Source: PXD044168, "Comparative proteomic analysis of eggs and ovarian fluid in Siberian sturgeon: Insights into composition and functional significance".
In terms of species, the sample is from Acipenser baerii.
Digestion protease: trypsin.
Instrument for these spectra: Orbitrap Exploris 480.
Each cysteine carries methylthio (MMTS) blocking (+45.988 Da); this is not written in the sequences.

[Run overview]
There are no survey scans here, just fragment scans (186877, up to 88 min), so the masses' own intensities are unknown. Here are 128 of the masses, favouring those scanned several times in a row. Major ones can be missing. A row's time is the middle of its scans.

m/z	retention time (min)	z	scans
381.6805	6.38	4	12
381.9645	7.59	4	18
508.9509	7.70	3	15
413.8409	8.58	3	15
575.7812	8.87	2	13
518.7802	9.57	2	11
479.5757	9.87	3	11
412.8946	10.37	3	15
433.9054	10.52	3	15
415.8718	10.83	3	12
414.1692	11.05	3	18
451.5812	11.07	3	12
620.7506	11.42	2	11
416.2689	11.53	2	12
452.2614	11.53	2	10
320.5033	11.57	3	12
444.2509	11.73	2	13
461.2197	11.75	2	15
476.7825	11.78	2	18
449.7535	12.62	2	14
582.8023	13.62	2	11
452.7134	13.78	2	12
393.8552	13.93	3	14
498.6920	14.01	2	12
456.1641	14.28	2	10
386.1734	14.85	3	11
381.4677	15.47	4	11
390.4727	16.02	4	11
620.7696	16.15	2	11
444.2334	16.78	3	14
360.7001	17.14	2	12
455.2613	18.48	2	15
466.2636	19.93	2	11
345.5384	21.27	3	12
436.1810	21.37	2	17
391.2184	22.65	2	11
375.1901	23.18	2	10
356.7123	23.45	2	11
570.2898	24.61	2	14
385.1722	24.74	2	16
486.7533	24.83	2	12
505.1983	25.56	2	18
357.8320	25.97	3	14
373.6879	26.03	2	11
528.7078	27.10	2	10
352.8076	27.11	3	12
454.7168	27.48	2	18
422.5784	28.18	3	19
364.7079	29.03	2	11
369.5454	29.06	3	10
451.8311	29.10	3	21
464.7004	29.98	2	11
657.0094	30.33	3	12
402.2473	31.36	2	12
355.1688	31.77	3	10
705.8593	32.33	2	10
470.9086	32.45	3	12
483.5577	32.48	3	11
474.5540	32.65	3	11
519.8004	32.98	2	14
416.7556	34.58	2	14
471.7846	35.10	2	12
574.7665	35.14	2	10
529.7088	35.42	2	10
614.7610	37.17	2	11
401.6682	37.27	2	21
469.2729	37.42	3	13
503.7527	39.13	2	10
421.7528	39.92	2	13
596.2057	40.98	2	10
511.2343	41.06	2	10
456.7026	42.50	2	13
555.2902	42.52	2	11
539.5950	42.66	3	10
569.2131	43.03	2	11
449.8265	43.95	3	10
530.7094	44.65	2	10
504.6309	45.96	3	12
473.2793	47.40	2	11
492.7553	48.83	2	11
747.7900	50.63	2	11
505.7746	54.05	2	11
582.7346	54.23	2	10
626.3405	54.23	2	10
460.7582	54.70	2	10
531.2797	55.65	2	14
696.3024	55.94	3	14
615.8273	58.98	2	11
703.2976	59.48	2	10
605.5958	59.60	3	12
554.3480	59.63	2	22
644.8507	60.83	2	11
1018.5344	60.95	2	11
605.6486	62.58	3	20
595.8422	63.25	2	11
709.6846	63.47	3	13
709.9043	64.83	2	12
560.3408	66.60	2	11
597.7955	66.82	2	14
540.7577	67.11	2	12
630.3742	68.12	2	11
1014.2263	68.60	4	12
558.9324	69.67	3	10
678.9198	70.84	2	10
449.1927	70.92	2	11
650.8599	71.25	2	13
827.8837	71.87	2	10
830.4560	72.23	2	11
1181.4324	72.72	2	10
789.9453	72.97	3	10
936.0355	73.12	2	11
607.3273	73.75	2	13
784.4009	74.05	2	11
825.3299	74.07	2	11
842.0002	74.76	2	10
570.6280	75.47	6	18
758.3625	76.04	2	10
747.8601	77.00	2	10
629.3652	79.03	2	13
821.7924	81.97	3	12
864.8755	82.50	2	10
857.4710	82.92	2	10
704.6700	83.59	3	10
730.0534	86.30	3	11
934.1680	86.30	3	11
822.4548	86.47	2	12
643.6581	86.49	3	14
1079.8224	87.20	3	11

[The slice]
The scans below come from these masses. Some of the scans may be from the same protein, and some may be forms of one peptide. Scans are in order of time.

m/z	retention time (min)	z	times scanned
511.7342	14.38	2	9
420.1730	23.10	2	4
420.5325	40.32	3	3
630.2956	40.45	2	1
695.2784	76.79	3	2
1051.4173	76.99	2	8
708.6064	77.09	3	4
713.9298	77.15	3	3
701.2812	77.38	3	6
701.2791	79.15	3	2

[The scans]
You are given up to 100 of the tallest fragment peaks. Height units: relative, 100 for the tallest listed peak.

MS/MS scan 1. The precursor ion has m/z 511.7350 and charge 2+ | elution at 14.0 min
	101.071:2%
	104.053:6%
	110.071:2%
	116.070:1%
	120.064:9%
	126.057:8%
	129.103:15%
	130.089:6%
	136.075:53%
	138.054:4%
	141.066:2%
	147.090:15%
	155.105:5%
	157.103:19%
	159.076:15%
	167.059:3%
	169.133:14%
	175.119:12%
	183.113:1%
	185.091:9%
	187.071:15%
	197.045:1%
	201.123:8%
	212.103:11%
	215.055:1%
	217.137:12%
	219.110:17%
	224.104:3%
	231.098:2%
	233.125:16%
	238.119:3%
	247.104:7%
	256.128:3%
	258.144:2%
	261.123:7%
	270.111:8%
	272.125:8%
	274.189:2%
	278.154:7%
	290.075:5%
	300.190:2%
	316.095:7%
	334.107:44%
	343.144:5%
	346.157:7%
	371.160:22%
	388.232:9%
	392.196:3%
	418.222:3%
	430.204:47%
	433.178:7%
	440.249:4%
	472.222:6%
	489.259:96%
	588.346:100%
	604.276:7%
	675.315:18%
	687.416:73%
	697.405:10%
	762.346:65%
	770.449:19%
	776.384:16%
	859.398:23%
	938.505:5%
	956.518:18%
Sequences that fit: {"YPSADPNMK": "99%"}
From: Riboflavin-binding protein (EOD39_6536, A0A444U9V3, Acipenser ruthenus)
Fragment annotation: Imm-M (104.053); y1-H2O (129.103); y1-NH3 (130.089); Imm-Y (136.075); a2 (233.125); int(PSA-H2O) (238.119); int(PSA) (256.128); b2 (261.123); y2 (278.154); int(PNM) (343.144); int(PSAD) (371.160); y3 (392.196); y8^2 (430.204); y4-NH3 (472.222); y5 (604.276); y6 (675.315); y7 (762.346); y8 (859.398)

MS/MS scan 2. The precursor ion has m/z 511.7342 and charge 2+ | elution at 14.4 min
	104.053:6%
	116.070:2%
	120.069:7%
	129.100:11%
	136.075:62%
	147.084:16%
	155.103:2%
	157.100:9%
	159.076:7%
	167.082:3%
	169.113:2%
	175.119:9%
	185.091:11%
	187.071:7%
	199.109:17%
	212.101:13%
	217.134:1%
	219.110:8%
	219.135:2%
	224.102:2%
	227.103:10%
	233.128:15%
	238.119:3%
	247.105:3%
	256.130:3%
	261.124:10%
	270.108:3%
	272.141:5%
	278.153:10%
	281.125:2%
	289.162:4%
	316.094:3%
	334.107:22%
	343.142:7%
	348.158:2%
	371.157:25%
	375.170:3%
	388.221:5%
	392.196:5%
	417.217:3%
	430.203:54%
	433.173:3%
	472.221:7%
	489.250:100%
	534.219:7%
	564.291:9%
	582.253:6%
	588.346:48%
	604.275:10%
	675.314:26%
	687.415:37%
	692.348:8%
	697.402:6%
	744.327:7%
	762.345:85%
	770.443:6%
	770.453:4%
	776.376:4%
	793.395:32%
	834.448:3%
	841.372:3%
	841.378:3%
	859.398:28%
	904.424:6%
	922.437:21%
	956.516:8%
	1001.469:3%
The same precursor as scan 1 and at about the same time. Recurring here: that scan's b2, y2, y3, y5, y6, y7, y8 and y8^2.
Sequences that fit: {"YPSADPNMK": "99%"}
From: Riboflavin-binding protein (EOD39_6536, A0A444U9V3, Acipenser ruthenus)
Fragment annotation: Imm-M (104.053); Imm-Y (136.075); int(SA) (159.076); int(PS-H2O) (167.082); int(PS) (185.091); int(AD) (187.071); a2 (233.128); int(PSA-H2O) (238.119); int(PSA) (256.130); b2 (261.124); y2 (278.153); int(PNM) (343.142); b3 (348.158); int(PSAD) (371.157); y3-NH3 (375.170); y3 (392.196); y8^2 (430.203); y4-NH3 (472.221); y4 (489.250); b5 (534.219); int(PSADPN) (582.253); y5 (604.275); y6 (675.314); y7 (762.345); y8 (859.398)

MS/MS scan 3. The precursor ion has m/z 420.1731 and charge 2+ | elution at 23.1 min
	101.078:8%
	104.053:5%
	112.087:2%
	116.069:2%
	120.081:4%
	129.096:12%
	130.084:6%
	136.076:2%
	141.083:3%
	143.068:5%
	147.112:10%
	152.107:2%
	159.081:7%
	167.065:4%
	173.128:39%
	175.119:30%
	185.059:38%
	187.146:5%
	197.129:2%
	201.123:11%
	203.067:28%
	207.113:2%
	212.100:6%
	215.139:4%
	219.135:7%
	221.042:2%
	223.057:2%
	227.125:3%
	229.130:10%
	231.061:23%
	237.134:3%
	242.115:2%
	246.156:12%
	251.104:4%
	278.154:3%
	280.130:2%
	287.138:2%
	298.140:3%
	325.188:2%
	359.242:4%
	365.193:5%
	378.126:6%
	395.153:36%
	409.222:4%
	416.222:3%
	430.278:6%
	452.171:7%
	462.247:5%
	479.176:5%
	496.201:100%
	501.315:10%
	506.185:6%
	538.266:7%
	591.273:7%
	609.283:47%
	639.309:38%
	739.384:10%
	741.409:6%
Sequences that fit: {"DDLTCAR": "99%"}
From: Riboflavin-binding protein (EOD39_6536, A0A444U9V3, Acipenser ruthenus)
Fragment annotation: Imm-R-NH3 (112.087); y1 (175.119); int(LT-H2O) (197.129); a2 (203.067); int(LT) (215.139); int(CA) (221.042); y2-NH3 (229.130); b2 (231.061); y2 (246.156); y3-NH3 (378.126); y3 (395.153); y4-NH3 (479.176); y4 (496.201); y5-H2O (591.273); y5 (609.283)

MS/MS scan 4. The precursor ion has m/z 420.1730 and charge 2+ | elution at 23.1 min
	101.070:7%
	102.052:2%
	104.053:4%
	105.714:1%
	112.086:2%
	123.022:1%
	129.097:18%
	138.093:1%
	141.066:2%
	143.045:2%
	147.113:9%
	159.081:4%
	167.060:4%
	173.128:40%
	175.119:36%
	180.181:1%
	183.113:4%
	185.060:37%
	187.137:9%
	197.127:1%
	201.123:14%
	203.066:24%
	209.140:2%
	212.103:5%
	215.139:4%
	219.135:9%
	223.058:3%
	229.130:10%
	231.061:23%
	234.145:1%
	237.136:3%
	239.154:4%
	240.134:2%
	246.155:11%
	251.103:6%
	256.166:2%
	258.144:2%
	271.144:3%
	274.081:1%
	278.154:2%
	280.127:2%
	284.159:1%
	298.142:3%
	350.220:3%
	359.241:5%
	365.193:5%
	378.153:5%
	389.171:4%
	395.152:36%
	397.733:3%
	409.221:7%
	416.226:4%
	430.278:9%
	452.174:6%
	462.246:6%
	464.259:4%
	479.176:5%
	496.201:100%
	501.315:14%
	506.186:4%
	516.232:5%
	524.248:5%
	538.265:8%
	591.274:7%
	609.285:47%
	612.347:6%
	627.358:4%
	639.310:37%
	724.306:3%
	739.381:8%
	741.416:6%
Same precursor as scan 3 and at about the same time. Recurring here: that scan's b2, y1, y2, y3, y4 and y5.
Sequences that fit: {"DDLTCAR": "99%"}
From: Riboflavin-binding protein (EOD39_6536, A0A444U9V3, Acipenser ruthenus)
Fragment annotation: Imm-R-NH3 (112.086); y1 (175.119); int(LT-H2O) (197.127); a2 (203.066); int(LT) (215.139); y2-NH3 (229.130); b2 (231.061); y2 (246.155); y3 (395.152); y4-NH3 (479.176); y4 (496.201); y5-H2O (591.274); y5 (609.285); y6 (724.306)

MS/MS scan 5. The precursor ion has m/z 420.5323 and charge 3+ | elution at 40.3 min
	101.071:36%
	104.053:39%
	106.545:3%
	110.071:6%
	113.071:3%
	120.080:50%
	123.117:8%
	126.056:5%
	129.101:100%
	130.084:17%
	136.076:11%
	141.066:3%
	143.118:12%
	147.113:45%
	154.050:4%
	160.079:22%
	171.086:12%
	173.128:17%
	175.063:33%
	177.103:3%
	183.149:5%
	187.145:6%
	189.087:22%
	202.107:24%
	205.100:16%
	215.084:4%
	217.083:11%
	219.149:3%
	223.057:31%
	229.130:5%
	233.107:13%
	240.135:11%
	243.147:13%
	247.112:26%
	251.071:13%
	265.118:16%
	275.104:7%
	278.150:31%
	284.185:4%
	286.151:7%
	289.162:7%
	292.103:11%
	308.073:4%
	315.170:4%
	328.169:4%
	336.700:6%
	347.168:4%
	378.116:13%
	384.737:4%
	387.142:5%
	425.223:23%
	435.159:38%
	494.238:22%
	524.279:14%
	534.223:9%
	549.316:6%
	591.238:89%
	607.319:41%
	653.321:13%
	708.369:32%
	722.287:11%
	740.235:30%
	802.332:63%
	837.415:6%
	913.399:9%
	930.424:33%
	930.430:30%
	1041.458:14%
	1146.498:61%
Sequences that fit: {"LSEKCEVFMK": "99%"}
From: Riboflavin-binding protein (EOD39_6536, A0A444U9V3, Acipenser ruthenus)
Fragment annotation: Imm-M (104.053); Imm-F (120.080); y1-H2O (129.101); y1-NH3 (130.084); y1 (147.113); a2 (173.128); y2 (278.150); int(CEV) (378.116); y3 (425.223); y6 (802.332); y7-NH3 (913.399); y7 (930.424); y8-H2O (1041.458); y9 (1146.498)

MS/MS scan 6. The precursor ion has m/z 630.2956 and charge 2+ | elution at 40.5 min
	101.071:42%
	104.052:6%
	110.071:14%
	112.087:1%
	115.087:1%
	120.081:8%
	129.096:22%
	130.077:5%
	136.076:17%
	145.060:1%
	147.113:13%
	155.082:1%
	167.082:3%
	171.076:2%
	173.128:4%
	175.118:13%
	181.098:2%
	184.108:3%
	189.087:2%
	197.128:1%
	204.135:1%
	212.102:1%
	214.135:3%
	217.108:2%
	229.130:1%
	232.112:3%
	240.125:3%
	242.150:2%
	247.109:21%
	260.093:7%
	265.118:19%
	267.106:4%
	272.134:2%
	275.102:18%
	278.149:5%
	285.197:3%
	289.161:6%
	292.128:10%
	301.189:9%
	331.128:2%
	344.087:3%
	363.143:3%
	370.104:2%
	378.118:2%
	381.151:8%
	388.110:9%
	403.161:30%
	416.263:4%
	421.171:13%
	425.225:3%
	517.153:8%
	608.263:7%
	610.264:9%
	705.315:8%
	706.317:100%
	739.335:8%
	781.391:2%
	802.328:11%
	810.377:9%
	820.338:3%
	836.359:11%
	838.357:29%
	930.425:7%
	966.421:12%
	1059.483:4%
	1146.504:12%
The same neutral mass as scan 5, in a different charge state and at about the same time. The peaks in common include scan 5's y1, y2, y3, y6, y7 and y9.
Sequences that fit: {"LSEKCEVFMK": "90%"}
From: Riboflavin-binding protein (EOD39_6536, A0A444U9V3, Acipenser ruthenus)
Fragment annotation: Imm-M (104.052); Imm-F (120.081); y1 (147.113); a2 (173.128); y2 (278.149); y3 (425.225); y6 (802.328); y7 (930.425); y8 (1059.483); y9 (1146.504)
Probable co-eluting peptide: EYQMPGGCVAR [z=2] - y1 (175.118); b3 (421.171); y6 (608.263); y7 (705.315); y8 (836.359)

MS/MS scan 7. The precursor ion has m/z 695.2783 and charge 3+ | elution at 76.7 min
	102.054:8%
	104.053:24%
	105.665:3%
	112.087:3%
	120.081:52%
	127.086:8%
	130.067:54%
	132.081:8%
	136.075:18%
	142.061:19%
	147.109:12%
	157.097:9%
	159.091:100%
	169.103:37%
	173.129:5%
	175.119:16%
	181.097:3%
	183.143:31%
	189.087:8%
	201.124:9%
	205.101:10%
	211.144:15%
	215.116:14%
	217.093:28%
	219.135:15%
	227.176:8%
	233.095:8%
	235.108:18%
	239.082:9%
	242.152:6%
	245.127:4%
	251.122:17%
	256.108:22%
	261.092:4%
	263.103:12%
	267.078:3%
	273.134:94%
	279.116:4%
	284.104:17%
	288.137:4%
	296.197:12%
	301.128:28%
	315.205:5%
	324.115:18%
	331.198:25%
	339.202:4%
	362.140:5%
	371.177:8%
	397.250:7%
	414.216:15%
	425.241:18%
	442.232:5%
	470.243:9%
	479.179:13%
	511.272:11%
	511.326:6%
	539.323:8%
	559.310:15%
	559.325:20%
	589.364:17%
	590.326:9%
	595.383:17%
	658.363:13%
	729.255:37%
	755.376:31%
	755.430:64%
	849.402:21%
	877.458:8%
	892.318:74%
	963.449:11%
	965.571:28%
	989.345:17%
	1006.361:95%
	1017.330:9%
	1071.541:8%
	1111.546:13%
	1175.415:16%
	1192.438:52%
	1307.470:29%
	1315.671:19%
Sequences that fit: {"NWLTDFDWNYD[Dehydrated]GNHCR": "85%"}
From: Riboflavin-binding protein (EOD39_6536, A0A444U9V3, Acipenser ruthenus)
Fragment annotation: Imm-R-NH3 (112.087); Imm-F (120.081); Imm-Y (136.075); Imm-W (159.091); y1 (175.119); int(DF-CO) (235.108); int(DF) (263.103); a2 (273.134); b2-NH3 (284.104); b2 (301.128); y2 (324.115); b3 (414.216); int(TDFD) (479.179); y6 (729.255); y7 (892.318); y8 (1006.361); y9-NH3 (1175.415); y9 (1192.438); y10 (1307.470)

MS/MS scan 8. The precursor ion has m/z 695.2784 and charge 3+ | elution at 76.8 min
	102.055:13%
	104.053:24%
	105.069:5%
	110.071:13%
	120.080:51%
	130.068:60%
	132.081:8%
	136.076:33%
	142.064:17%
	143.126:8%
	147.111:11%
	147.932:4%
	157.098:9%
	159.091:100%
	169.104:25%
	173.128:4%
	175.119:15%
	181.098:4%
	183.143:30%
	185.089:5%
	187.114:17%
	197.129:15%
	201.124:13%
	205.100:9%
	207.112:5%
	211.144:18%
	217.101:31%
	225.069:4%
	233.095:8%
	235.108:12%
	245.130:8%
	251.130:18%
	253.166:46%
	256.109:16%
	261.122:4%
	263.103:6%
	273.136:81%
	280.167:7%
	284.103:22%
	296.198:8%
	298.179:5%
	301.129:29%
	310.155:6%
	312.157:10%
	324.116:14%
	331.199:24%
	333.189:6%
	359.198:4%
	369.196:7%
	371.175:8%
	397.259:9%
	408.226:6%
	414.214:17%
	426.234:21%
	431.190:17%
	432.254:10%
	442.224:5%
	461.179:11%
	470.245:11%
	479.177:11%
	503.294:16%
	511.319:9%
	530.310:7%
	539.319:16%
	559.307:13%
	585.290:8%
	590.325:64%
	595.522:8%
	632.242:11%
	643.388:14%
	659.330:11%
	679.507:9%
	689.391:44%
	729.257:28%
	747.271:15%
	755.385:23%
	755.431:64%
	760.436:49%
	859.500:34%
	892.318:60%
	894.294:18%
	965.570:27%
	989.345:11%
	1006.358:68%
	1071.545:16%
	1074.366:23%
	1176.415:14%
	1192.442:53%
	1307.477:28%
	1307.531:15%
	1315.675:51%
The same precursor as scan 7 and at about the same time. Shared peaks include scan 7's b3, y1, y2, y6, y7, y8, y9 and y10.
Sequences that fit: {"NWLTDFDWNYD[Dehydrated]GNHCR": "85%"}
From: Riboflavin-binding protein (EOD39_6536, A0A444U9V3, Acipenser ruthenus)
Fragment annotation: Imm-H (110.071); Imm-F (120.080); Imm-Y (136.076); Imm-W (159.091); y1 (175.119); a2 (273.136); b2-NH3 (284.103); b2 (301.129); y2 (324.116); b3 (414.214); y3 (461.179); int(TDFD) (479.177); y5 (632.242); y6 (729.257); y7 (892.318); y8-NH3 (989.345); y8 (1006.358); y9 (1192.442); y10 (1307.477)

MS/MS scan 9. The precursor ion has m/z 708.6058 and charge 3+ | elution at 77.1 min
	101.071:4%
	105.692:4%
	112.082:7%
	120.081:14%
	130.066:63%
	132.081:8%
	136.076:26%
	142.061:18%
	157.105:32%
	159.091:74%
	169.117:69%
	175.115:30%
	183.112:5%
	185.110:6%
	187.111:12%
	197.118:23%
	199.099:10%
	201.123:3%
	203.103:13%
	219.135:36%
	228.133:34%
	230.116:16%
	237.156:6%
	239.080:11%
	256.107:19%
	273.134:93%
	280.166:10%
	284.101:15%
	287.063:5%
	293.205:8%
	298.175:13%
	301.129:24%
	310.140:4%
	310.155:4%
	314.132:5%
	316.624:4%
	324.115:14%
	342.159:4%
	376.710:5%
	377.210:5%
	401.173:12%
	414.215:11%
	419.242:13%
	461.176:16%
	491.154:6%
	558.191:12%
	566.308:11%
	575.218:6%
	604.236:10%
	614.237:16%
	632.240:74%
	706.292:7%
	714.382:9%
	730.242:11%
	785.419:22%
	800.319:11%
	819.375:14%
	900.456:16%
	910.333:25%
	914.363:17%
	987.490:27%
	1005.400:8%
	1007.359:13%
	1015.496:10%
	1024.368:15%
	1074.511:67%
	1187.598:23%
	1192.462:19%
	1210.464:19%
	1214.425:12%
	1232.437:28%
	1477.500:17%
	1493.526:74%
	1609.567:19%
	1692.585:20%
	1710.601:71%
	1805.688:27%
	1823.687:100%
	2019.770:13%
Relative to scan 8, this peptide measures about 39.98 Da heavier. Shared peaks include scan 8's b2, b3, y1, y2, y3 and y5.
Sequences that fit: {"NWLTDFDWNYDGNHCR, carrying a sodium ion in place of a proton (+21.982 Da) at an undetermined site": "90%"}
From: Riboflavin-binding protein (EOD39_6536, A0A444U9V3, Acipenser ruthenus)
Fragment annotation: Imm-F (120.081); Imm-Y (136.076); Imm-W (159.091); y1 (175.115); a2 (273.134); b2-NH3 (284.101); int(HC) (287.063); b2 (301.129); y5^2 (316.624); y2 (324.115); b3 (414.215); y3 (461.176); y4-NH3 (558.191); y4 (575.218); y5 (632.240); y6-NH3 (730.242); y7 (910.333); b7 (914.363); y15^2 (1005.400); y8-NH3 (1007.359); y8 (1024.368); y9-H2O (1192.462); y9 (1210.464); y12 (1609.567); y13-H2O (1692.585); y13 (1710.601); y14-H2O (1805.688); y14 (1823.687)

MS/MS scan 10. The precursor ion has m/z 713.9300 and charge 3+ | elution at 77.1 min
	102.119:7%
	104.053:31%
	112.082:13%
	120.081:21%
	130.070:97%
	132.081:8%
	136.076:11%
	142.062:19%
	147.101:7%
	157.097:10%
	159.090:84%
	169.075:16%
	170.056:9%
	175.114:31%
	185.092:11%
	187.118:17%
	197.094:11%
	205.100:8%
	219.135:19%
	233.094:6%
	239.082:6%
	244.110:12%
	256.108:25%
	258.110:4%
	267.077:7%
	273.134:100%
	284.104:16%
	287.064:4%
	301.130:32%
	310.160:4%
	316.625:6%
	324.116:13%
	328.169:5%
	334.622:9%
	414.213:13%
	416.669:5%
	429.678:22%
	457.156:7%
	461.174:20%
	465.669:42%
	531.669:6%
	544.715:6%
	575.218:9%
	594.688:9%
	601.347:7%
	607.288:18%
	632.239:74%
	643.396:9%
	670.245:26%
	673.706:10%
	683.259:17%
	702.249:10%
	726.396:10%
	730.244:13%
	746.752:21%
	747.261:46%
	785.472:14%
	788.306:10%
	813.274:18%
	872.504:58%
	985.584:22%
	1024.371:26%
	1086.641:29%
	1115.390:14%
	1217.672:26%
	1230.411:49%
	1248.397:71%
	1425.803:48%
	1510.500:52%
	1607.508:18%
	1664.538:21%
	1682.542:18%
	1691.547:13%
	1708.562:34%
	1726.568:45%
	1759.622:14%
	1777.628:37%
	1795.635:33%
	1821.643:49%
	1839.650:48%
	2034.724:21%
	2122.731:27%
Relative to scan 9, the neutral mass is about 15.97 Da heavier. Recurring here: scan 9's b2, b3, y2, y3, y4, y5, y5^2 and y8. Moved by the same mass: scan 9's y13 to 1726.568, y14 to 1839.650.
Sequences that fit: {"NWLTDFDWNYDGNHCR + a calcium ion in place of two protons (+37.947 Da) (site open)": "90%"}
From: Riboflavin-binding protein (EOD39_6536, A0A444U9V3, Acipenser ruthenus)
Fragment annotation: Imm-F (120.081); Imm-Y (136.076); Imm-W (159.090); a2 (273.134); b2-NH3 (284.104); int(HC) (287.064); b2 (301.130); y5^2 (316.625); y2 (324.116); b3 (414.213); y3 (461.174); y4 (575.218); y5 (632.239); y10-NH3^2 (673.706); y6-NH3 (730.244); y11-H2O^2 (746.752); y6 (747.261); y8 (1024.371); y11 (1510.500); y12-H2O (1607.508); y13-H2O (1708.562); y13 (1726.568); y14-H2O (1821.643); y14 (1839.650)

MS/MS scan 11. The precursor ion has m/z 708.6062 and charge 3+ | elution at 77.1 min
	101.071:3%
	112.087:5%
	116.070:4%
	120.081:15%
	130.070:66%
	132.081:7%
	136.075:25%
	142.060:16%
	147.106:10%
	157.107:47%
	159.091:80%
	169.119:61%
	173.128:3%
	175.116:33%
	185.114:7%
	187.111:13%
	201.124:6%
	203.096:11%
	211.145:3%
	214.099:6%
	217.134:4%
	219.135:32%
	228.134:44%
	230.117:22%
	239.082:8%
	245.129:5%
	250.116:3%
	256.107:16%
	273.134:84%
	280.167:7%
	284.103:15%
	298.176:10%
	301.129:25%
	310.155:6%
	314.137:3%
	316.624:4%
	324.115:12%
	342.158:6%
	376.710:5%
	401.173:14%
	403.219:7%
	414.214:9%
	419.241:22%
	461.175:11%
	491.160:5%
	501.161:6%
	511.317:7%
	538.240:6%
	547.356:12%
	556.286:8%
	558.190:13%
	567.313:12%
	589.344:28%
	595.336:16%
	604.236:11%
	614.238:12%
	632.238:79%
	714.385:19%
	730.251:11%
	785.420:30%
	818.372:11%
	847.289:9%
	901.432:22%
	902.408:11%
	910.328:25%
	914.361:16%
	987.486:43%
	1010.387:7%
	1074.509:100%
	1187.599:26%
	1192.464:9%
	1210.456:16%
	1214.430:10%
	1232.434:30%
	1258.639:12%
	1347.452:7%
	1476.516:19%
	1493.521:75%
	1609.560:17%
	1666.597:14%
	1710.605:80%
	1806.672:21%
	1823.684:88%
The same precursor as scan 9 and at about the same time. A modification may sit on another residue here, which would move the fragments between the two sites. Recurring here: that scan's y3, y5, y5^2, y7, y9, y12, y13 and y14.
Sequences that fit: {"NWLTDFDWNYDGNHCR + a sodium ion in place of a proton (+21.982 Da) (site open)": "90%"}
From: Riboflavin-binding protein (EOD39_6536, A0A444U9V3, Acipenser ruthenus)
Fragment annotation: Imm-R-NH3 (112.087); Imm-F (120.081); Imm-Y (136.075); y1-H2O (157.107); Imm-W (159.091); y1 (175.116); a2 (273.134); b2-NH3 (284.103); b2 (301.129); y5^2 (316.624); y2 (324.115); b3 (414.214); y3 (461.175); int(TDFD[Cation:Na]) (501.161); y4-NH3 (558.190); y5 (632.238); y13-NH3^2 (847.289); y7 (910.328); b7 (914.361); y9 (1210.456); y10 (1347.452); y11-H2O (1476.516); y12 (1609.560); y13 (1710.605); y14-NH3 (1806.672); y14 (1823.684)

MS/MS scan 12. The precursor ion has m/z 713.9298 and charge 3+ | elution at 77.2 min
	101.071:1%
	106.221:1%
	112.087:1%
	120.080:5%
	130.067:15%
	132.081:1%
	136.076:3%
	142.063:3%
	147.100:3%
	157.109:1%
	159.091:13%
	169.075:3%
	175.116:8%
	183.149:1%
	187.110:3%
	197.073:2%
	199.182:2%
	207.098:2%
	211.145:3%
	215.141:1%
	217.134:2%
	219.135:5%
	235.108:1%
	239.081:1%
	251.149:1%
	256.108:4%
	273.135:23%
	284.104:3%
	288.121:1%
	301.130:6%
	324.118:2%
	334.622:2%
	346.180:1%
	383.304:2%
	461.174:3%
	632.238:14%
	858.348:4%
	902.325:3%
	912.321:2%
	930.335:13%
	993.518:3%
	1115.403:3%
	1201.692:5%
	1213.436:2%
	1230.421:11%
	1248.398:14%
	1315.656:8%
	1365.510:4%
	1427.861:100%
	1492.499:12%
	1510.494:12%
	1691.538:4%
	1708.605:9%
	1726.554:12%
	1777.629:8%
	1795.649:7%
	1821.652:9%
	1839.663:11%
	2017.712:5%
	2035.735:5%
The same precursor as scan 10 and at about the same time. A modification may sit on another residue here, which would move the fragments between the two sites. The peaks in common include scan 10's b2, y2, y3, y5, y11, y13 and y14.
Sequences that fit: {"NWLTDFDWNYDGNHCR and a calcium ion in place of two protons (+37.947 Da), position not fixed by the fragments": "90%"}
From: Riboflavin-binding protein (EOD39_6536, A0A444U9V3, Acipenser ruthenus)
Fragment annotation: Imm-R-NH3 (112.087); Imm-F (120.080); Imm-Y (136.076); y1-H2O (157.109); Imm-W (159.091); y1 (175.116); a2 (273.135); b2-NH3 (284.104); b2 (301.130); y2 (324.118); y3 (461.174); y5 (632.238); y9 (1248.398); y11 (1510.494); y13 (1726.554); y14-H2O (1821.652); y14 (1839.663)

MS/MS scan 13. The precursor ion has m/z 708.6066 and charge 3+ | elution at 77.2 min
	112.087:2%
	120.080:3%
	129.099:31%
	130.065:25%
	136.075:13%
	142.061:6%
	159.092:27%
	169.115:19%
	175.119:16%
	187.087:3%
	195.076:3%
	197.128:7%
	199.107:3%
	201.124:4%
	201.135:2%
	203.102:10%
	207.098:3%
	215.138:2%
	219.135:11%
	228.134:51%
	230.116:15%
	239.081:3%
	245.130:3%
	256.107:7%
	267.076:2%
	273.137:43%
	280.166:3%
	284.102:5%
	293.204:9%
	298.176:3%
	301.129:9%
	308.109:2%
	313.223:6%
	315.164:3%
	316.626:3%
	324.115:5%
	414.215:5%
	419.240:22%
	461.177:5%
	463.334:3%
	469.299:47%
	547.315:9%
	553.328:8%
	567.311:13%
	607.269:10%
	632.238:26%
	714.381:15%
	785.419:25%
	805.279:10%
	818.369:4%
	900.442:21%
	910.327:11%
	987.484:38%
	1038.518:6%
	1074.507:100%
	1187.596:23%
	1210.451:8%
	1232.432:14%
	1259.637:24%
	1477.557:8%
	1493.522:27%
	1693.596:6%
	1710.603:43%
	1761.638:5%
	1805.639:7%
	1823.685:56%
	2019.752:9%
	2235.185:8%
Same precursor as scan 11 and at about the same time. A modification may sit on another residue here, which would move the fragments between the two sites. The peaks in common include that scan's y2, y3, y5, y5^2, y7, y9, y13 and y14.
Sequences that fit: {"NWLTDFDWNYDGNHCR with a sodium ion in place of a proton (+21.982 Da); the site is not settled": "90%"}
From: Riboflavin-binding protein (EOD39_6536, A0A444U9V3, Acipenser ruthenus)
Fragment annotation: Imm-R-NH3 (112.087); Imm-F (120.080); Imm-Y (136.075); Imm-W (159.092); y1 (175.119); a2 (273.137); b2-NH3 (284.102); b2 (301.129); y5-NH3^2 (308.109); y5^2 (316.626); y2 (324.115); b3 (414.215); y3 (461.177); y5 (632.238); y12^2 (805.279); y7 (910.327); y9 (1210.451); y13 (1710.603); y14 (1823.685)

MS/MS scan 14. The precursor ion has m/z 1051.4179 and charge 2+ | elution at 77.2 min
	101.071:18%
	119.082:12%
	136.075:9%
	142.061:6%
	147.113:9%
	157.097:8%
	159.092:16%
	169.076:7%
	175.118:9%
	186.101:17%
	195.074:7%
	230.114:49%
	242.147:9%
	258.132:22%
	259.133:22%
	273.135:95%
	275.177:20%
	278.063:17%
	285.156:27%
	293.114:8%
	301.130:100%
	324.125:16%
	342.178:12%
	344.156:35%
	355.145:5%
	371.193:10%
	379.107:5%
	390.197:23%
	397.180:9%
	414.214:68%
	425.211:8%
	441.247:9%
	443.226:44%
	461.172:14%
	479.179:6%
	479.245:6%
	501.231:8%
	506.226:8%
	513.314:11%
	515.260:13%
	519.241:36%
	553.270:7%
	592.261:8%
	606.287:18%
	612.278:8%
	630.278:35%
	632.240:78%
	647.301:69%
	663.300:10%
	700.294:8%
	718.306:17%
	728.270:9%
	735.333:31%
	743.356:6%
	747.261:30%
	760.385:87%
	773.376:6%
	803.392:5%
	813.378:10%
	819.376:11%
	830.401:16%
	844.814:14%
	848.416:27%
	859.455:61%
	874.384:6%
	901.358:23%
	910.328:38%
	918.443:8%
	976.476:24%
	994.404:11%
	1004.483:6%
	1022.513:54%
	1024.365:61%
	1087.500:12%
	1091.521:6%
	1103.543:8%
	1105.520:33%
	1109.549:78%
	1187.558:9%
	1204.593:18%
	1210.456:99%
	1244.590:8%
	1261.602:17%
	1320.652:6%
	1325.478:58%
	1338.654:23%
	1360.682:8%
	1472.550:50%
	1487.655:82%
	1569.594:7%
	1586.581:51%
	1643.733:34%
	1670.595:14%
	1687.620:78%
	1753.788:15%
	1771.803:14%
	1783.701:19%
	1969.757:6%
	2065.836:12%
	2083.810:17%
Compared with scan 8, the neutral mass is about 18.01 Da heavier. Recurring here: that scan's b2, b3, y1, y3 and y5. Moved by the same mass: that scan's y6 to 747.261, y7 to 910.328, y8 to 1024.365, y9 to 1210.456, y10 to 1325.478.
Sequences that fit: {"NWLTDFDWNYDGNHCR": "99%"}
From: Riboflavin-binding protein (EOD39_6536, A0A444U9V3, Acipenser ruthenus)
Fragment annotation: Imm-Y (136.075); Imm-W (159.092); y1 (175.118); a2 (273.135); b2 (301.130); b3-NH3 (397.180); b3 (414.214); y3 (461.172); int(TDFD) (479.179); b4 (515.260); b5-H2O (612.278); b5 (630.278); y5 (632.240); y11-NH3^2 (728.270); y6 (747.261); y13^2 (844.814); b7-H2O (874.384); y14^2 (901.358); y7 (910.328); y15^2 (994.404); y8 (1024.365); y9 (1210.456); y10 (1325.478); y11 (1472.550); y13-H2O (1670.595); y14-H2O (1783.701); y15-H2O (1969.757)

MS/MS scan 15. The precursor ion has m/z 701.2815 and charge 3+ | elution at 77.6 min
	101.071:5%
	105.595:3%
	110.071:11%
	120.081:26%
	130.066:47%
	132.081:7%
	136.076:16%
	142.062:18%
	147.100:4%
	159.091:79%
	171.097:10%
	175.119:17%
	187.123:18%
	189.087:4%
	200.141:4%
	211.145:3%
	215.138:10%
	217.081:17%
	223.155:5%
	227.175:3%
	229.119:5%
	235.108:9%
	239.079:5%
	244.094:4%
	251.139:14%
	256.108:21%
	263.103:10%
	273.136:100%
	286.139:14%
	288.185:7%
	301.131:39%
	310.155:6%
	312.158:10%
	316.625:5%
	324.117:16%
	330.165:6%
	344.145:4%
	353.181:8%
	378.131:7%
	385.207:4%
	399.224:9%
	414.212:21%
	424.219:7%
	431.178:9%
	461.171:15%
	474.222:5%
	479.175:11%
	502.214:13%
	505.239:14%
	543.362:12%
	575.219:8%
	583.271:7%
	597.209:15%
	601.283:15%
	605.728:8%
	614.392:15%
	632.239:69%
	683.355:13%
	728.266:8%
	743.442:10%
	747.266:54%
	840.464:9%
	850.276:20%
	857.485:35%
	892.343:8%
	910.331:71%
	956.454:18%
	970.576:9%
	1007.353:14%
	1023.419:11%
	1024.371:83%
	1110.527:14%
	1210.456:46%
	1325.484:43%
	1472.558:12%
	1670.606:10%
Same neutral mass as scan 14, in a different charge state and at about the same time. Shared peaks include that scan's y3, y5, y6, y7, y8, y9, y10 and y11.
Sequences that fit: {"NWLTDFDWNYDGNHCR": "99%"}
From: Riboflavin-binding protein (EOD39_6536, A0A444U9V3, Acipenser ruthenus)
Fragment annotation: Imm-H (110.071); Imm-F (120.081); Imm-Y (136.076); Imm-W (159.091); y1 (175.119); int(TD-CO) (189.087); int(LT) (215.138); int(TD) (217.081); int(DF-CO) (235.108); int(DF) (263.103); a2 (273.136); b2 (301.131); int(LTD-H2O) (312.158); y5^2 (316.625); y2 (324.117); int(LTD) (330.165); int(DFD) (378.131); b3 (414.212); y3 (461.171); int(TDFD) (479.175); y4 (575.219); y9-NH3^2 (597.209); y9^2 (605.728); y5 (632.239); y11-NH3^2 (728.266); y6 (747.266); y14-H2O^2 (892.343); y7 (910.331); y8-NH3 (1007.353); y8 (1024.371); y9 (1210.456); y10 (1325.484); y11 (1472.558); y13-H2O (1670.606)
Probable co-eluting peptide: HLLGFDTGDATLNEAAAILR [z=3] - y5 (543.362); b6 (683.355); y7 (743.442); y8 (857.485); b9 (956.454)

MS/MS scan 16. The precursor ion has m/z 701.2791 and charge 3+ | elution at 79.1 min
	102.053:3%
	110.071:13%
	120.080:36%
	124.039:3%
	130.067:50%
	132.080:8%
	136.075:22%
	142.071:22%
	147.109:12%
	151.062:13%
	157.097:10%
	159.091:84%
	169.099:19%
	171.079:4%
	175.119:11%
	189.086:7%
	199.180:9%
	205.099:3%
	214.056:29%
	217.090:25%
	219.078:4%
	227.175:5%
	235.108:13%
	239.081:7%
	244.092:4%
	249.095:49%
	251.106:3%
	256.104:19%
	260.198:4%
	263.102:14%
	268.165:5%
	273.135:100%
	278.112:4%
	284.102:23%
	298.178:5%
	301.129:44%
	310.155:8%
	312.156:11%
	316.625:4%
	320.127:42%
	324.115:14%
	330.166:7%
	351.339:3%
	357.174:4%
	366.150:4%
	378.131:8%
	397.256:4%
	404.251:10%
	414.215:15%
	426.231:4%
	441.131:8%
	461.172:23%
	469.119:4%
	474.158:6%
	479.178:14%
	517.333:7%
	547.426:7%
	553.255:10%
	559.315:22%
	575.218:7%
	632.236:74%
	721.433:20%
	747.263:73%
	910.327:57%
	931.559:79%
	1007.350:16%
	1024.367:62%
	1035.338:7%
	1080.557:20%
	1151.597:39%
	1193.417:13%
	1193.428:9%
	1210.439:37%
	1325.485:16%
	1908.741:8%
Same neutral mass as scan 14, in a different charge state, but 2 min later. The peaks in common include scan 14's y1, y3, y5, y6, y7, y8, y9 and y10.
Sequences that fit: {"NWLTDFDWNYDGNHCR": "99%"}
From: Riboflavin-binding protein (EOD39_6536, A0A444U9V3, Acipenser ruthenus)
Fragment annotation: Imm-H (110.071); Imm-F (120.080); Imm-Y (136.075); Imm-W (159.091); y1 (175.119); int(DF-CO) (235.108); int(DF) (263.102); a2 (273.135); int(NY) (278.112); b2-NH3 (284.102); b2 (301.129); int(LTD-H2O) (312.156); y5^2 (316.625); y2 (324.115); int(LTD) (330.166); int(DFD) (378.131); b3 (414.215); y3 (461.172); int(TDFD) (479.178); y4 (575.218); y5 (632.236); y6 (747.263); y7 (910.327); y8-NH3 (1007.350); y8 (1024.367); y9-NH3 (1193.428); y9 (1210.439); y10 (1325.485)

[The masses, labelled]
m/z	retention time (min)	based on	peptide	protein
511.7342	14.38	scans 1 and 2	YPSADPNMK	Riboflavin-binding protein (A0A444U9V3)
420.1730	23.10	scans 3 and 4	DDLTCAR	Riboflavin-binding protein (A0A444U9V3)
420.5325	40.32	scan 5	LSEKCEVFMK	Riboflavin-binding protein (A0A444U9V3)
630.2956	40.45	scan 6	LSEKCEVFMK	Riboflavin-binding protein (A0A444U9V3)
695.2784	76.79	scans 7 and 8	NWLTDFDWNYD[Dehydrated]GNHCR	Riboflavin-binding protein (A0A444U9V3)
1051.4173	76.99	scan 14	NWLTDFDWNYDGNHCR	Riboflavin-binding protein (A0A444U9V3)
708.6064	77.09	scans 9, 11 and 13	NWLTDFDWNYDGNHCR plus a sodium ion in place of a proton (+21.982 Da), site not determined	Riboflavin-binding protein (A0A444U9V3)
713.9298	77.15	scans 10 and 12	NWLTDFDWNYDGNHCR and a calcium ion in place of two protons (+37.947 Da), position not fixed by the fragments	Riboflavin-binding protein (A0A444U9V3)
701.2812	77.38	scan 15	NWLTDFDWNYDGNHCR	Riboflavin-binding protein (A0A444U9V3)
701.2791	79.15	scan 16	NWLTDFDWNYDGNHCR	Riboflavin-binding protein (A0A444U9V3)

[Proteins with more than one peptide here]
- Scans 1, 2, 3, 4, 5, 6, 7, 8, 9, 10, 11, 12, 13, 14, 15 and 16: 4 peptides of Riboflavin-binding protein (EOD39_6536, A0A444U9V3, Acipenser ruthenus). These scans cover residues 31-39, 76-85 and 128-150 of its 587 residues.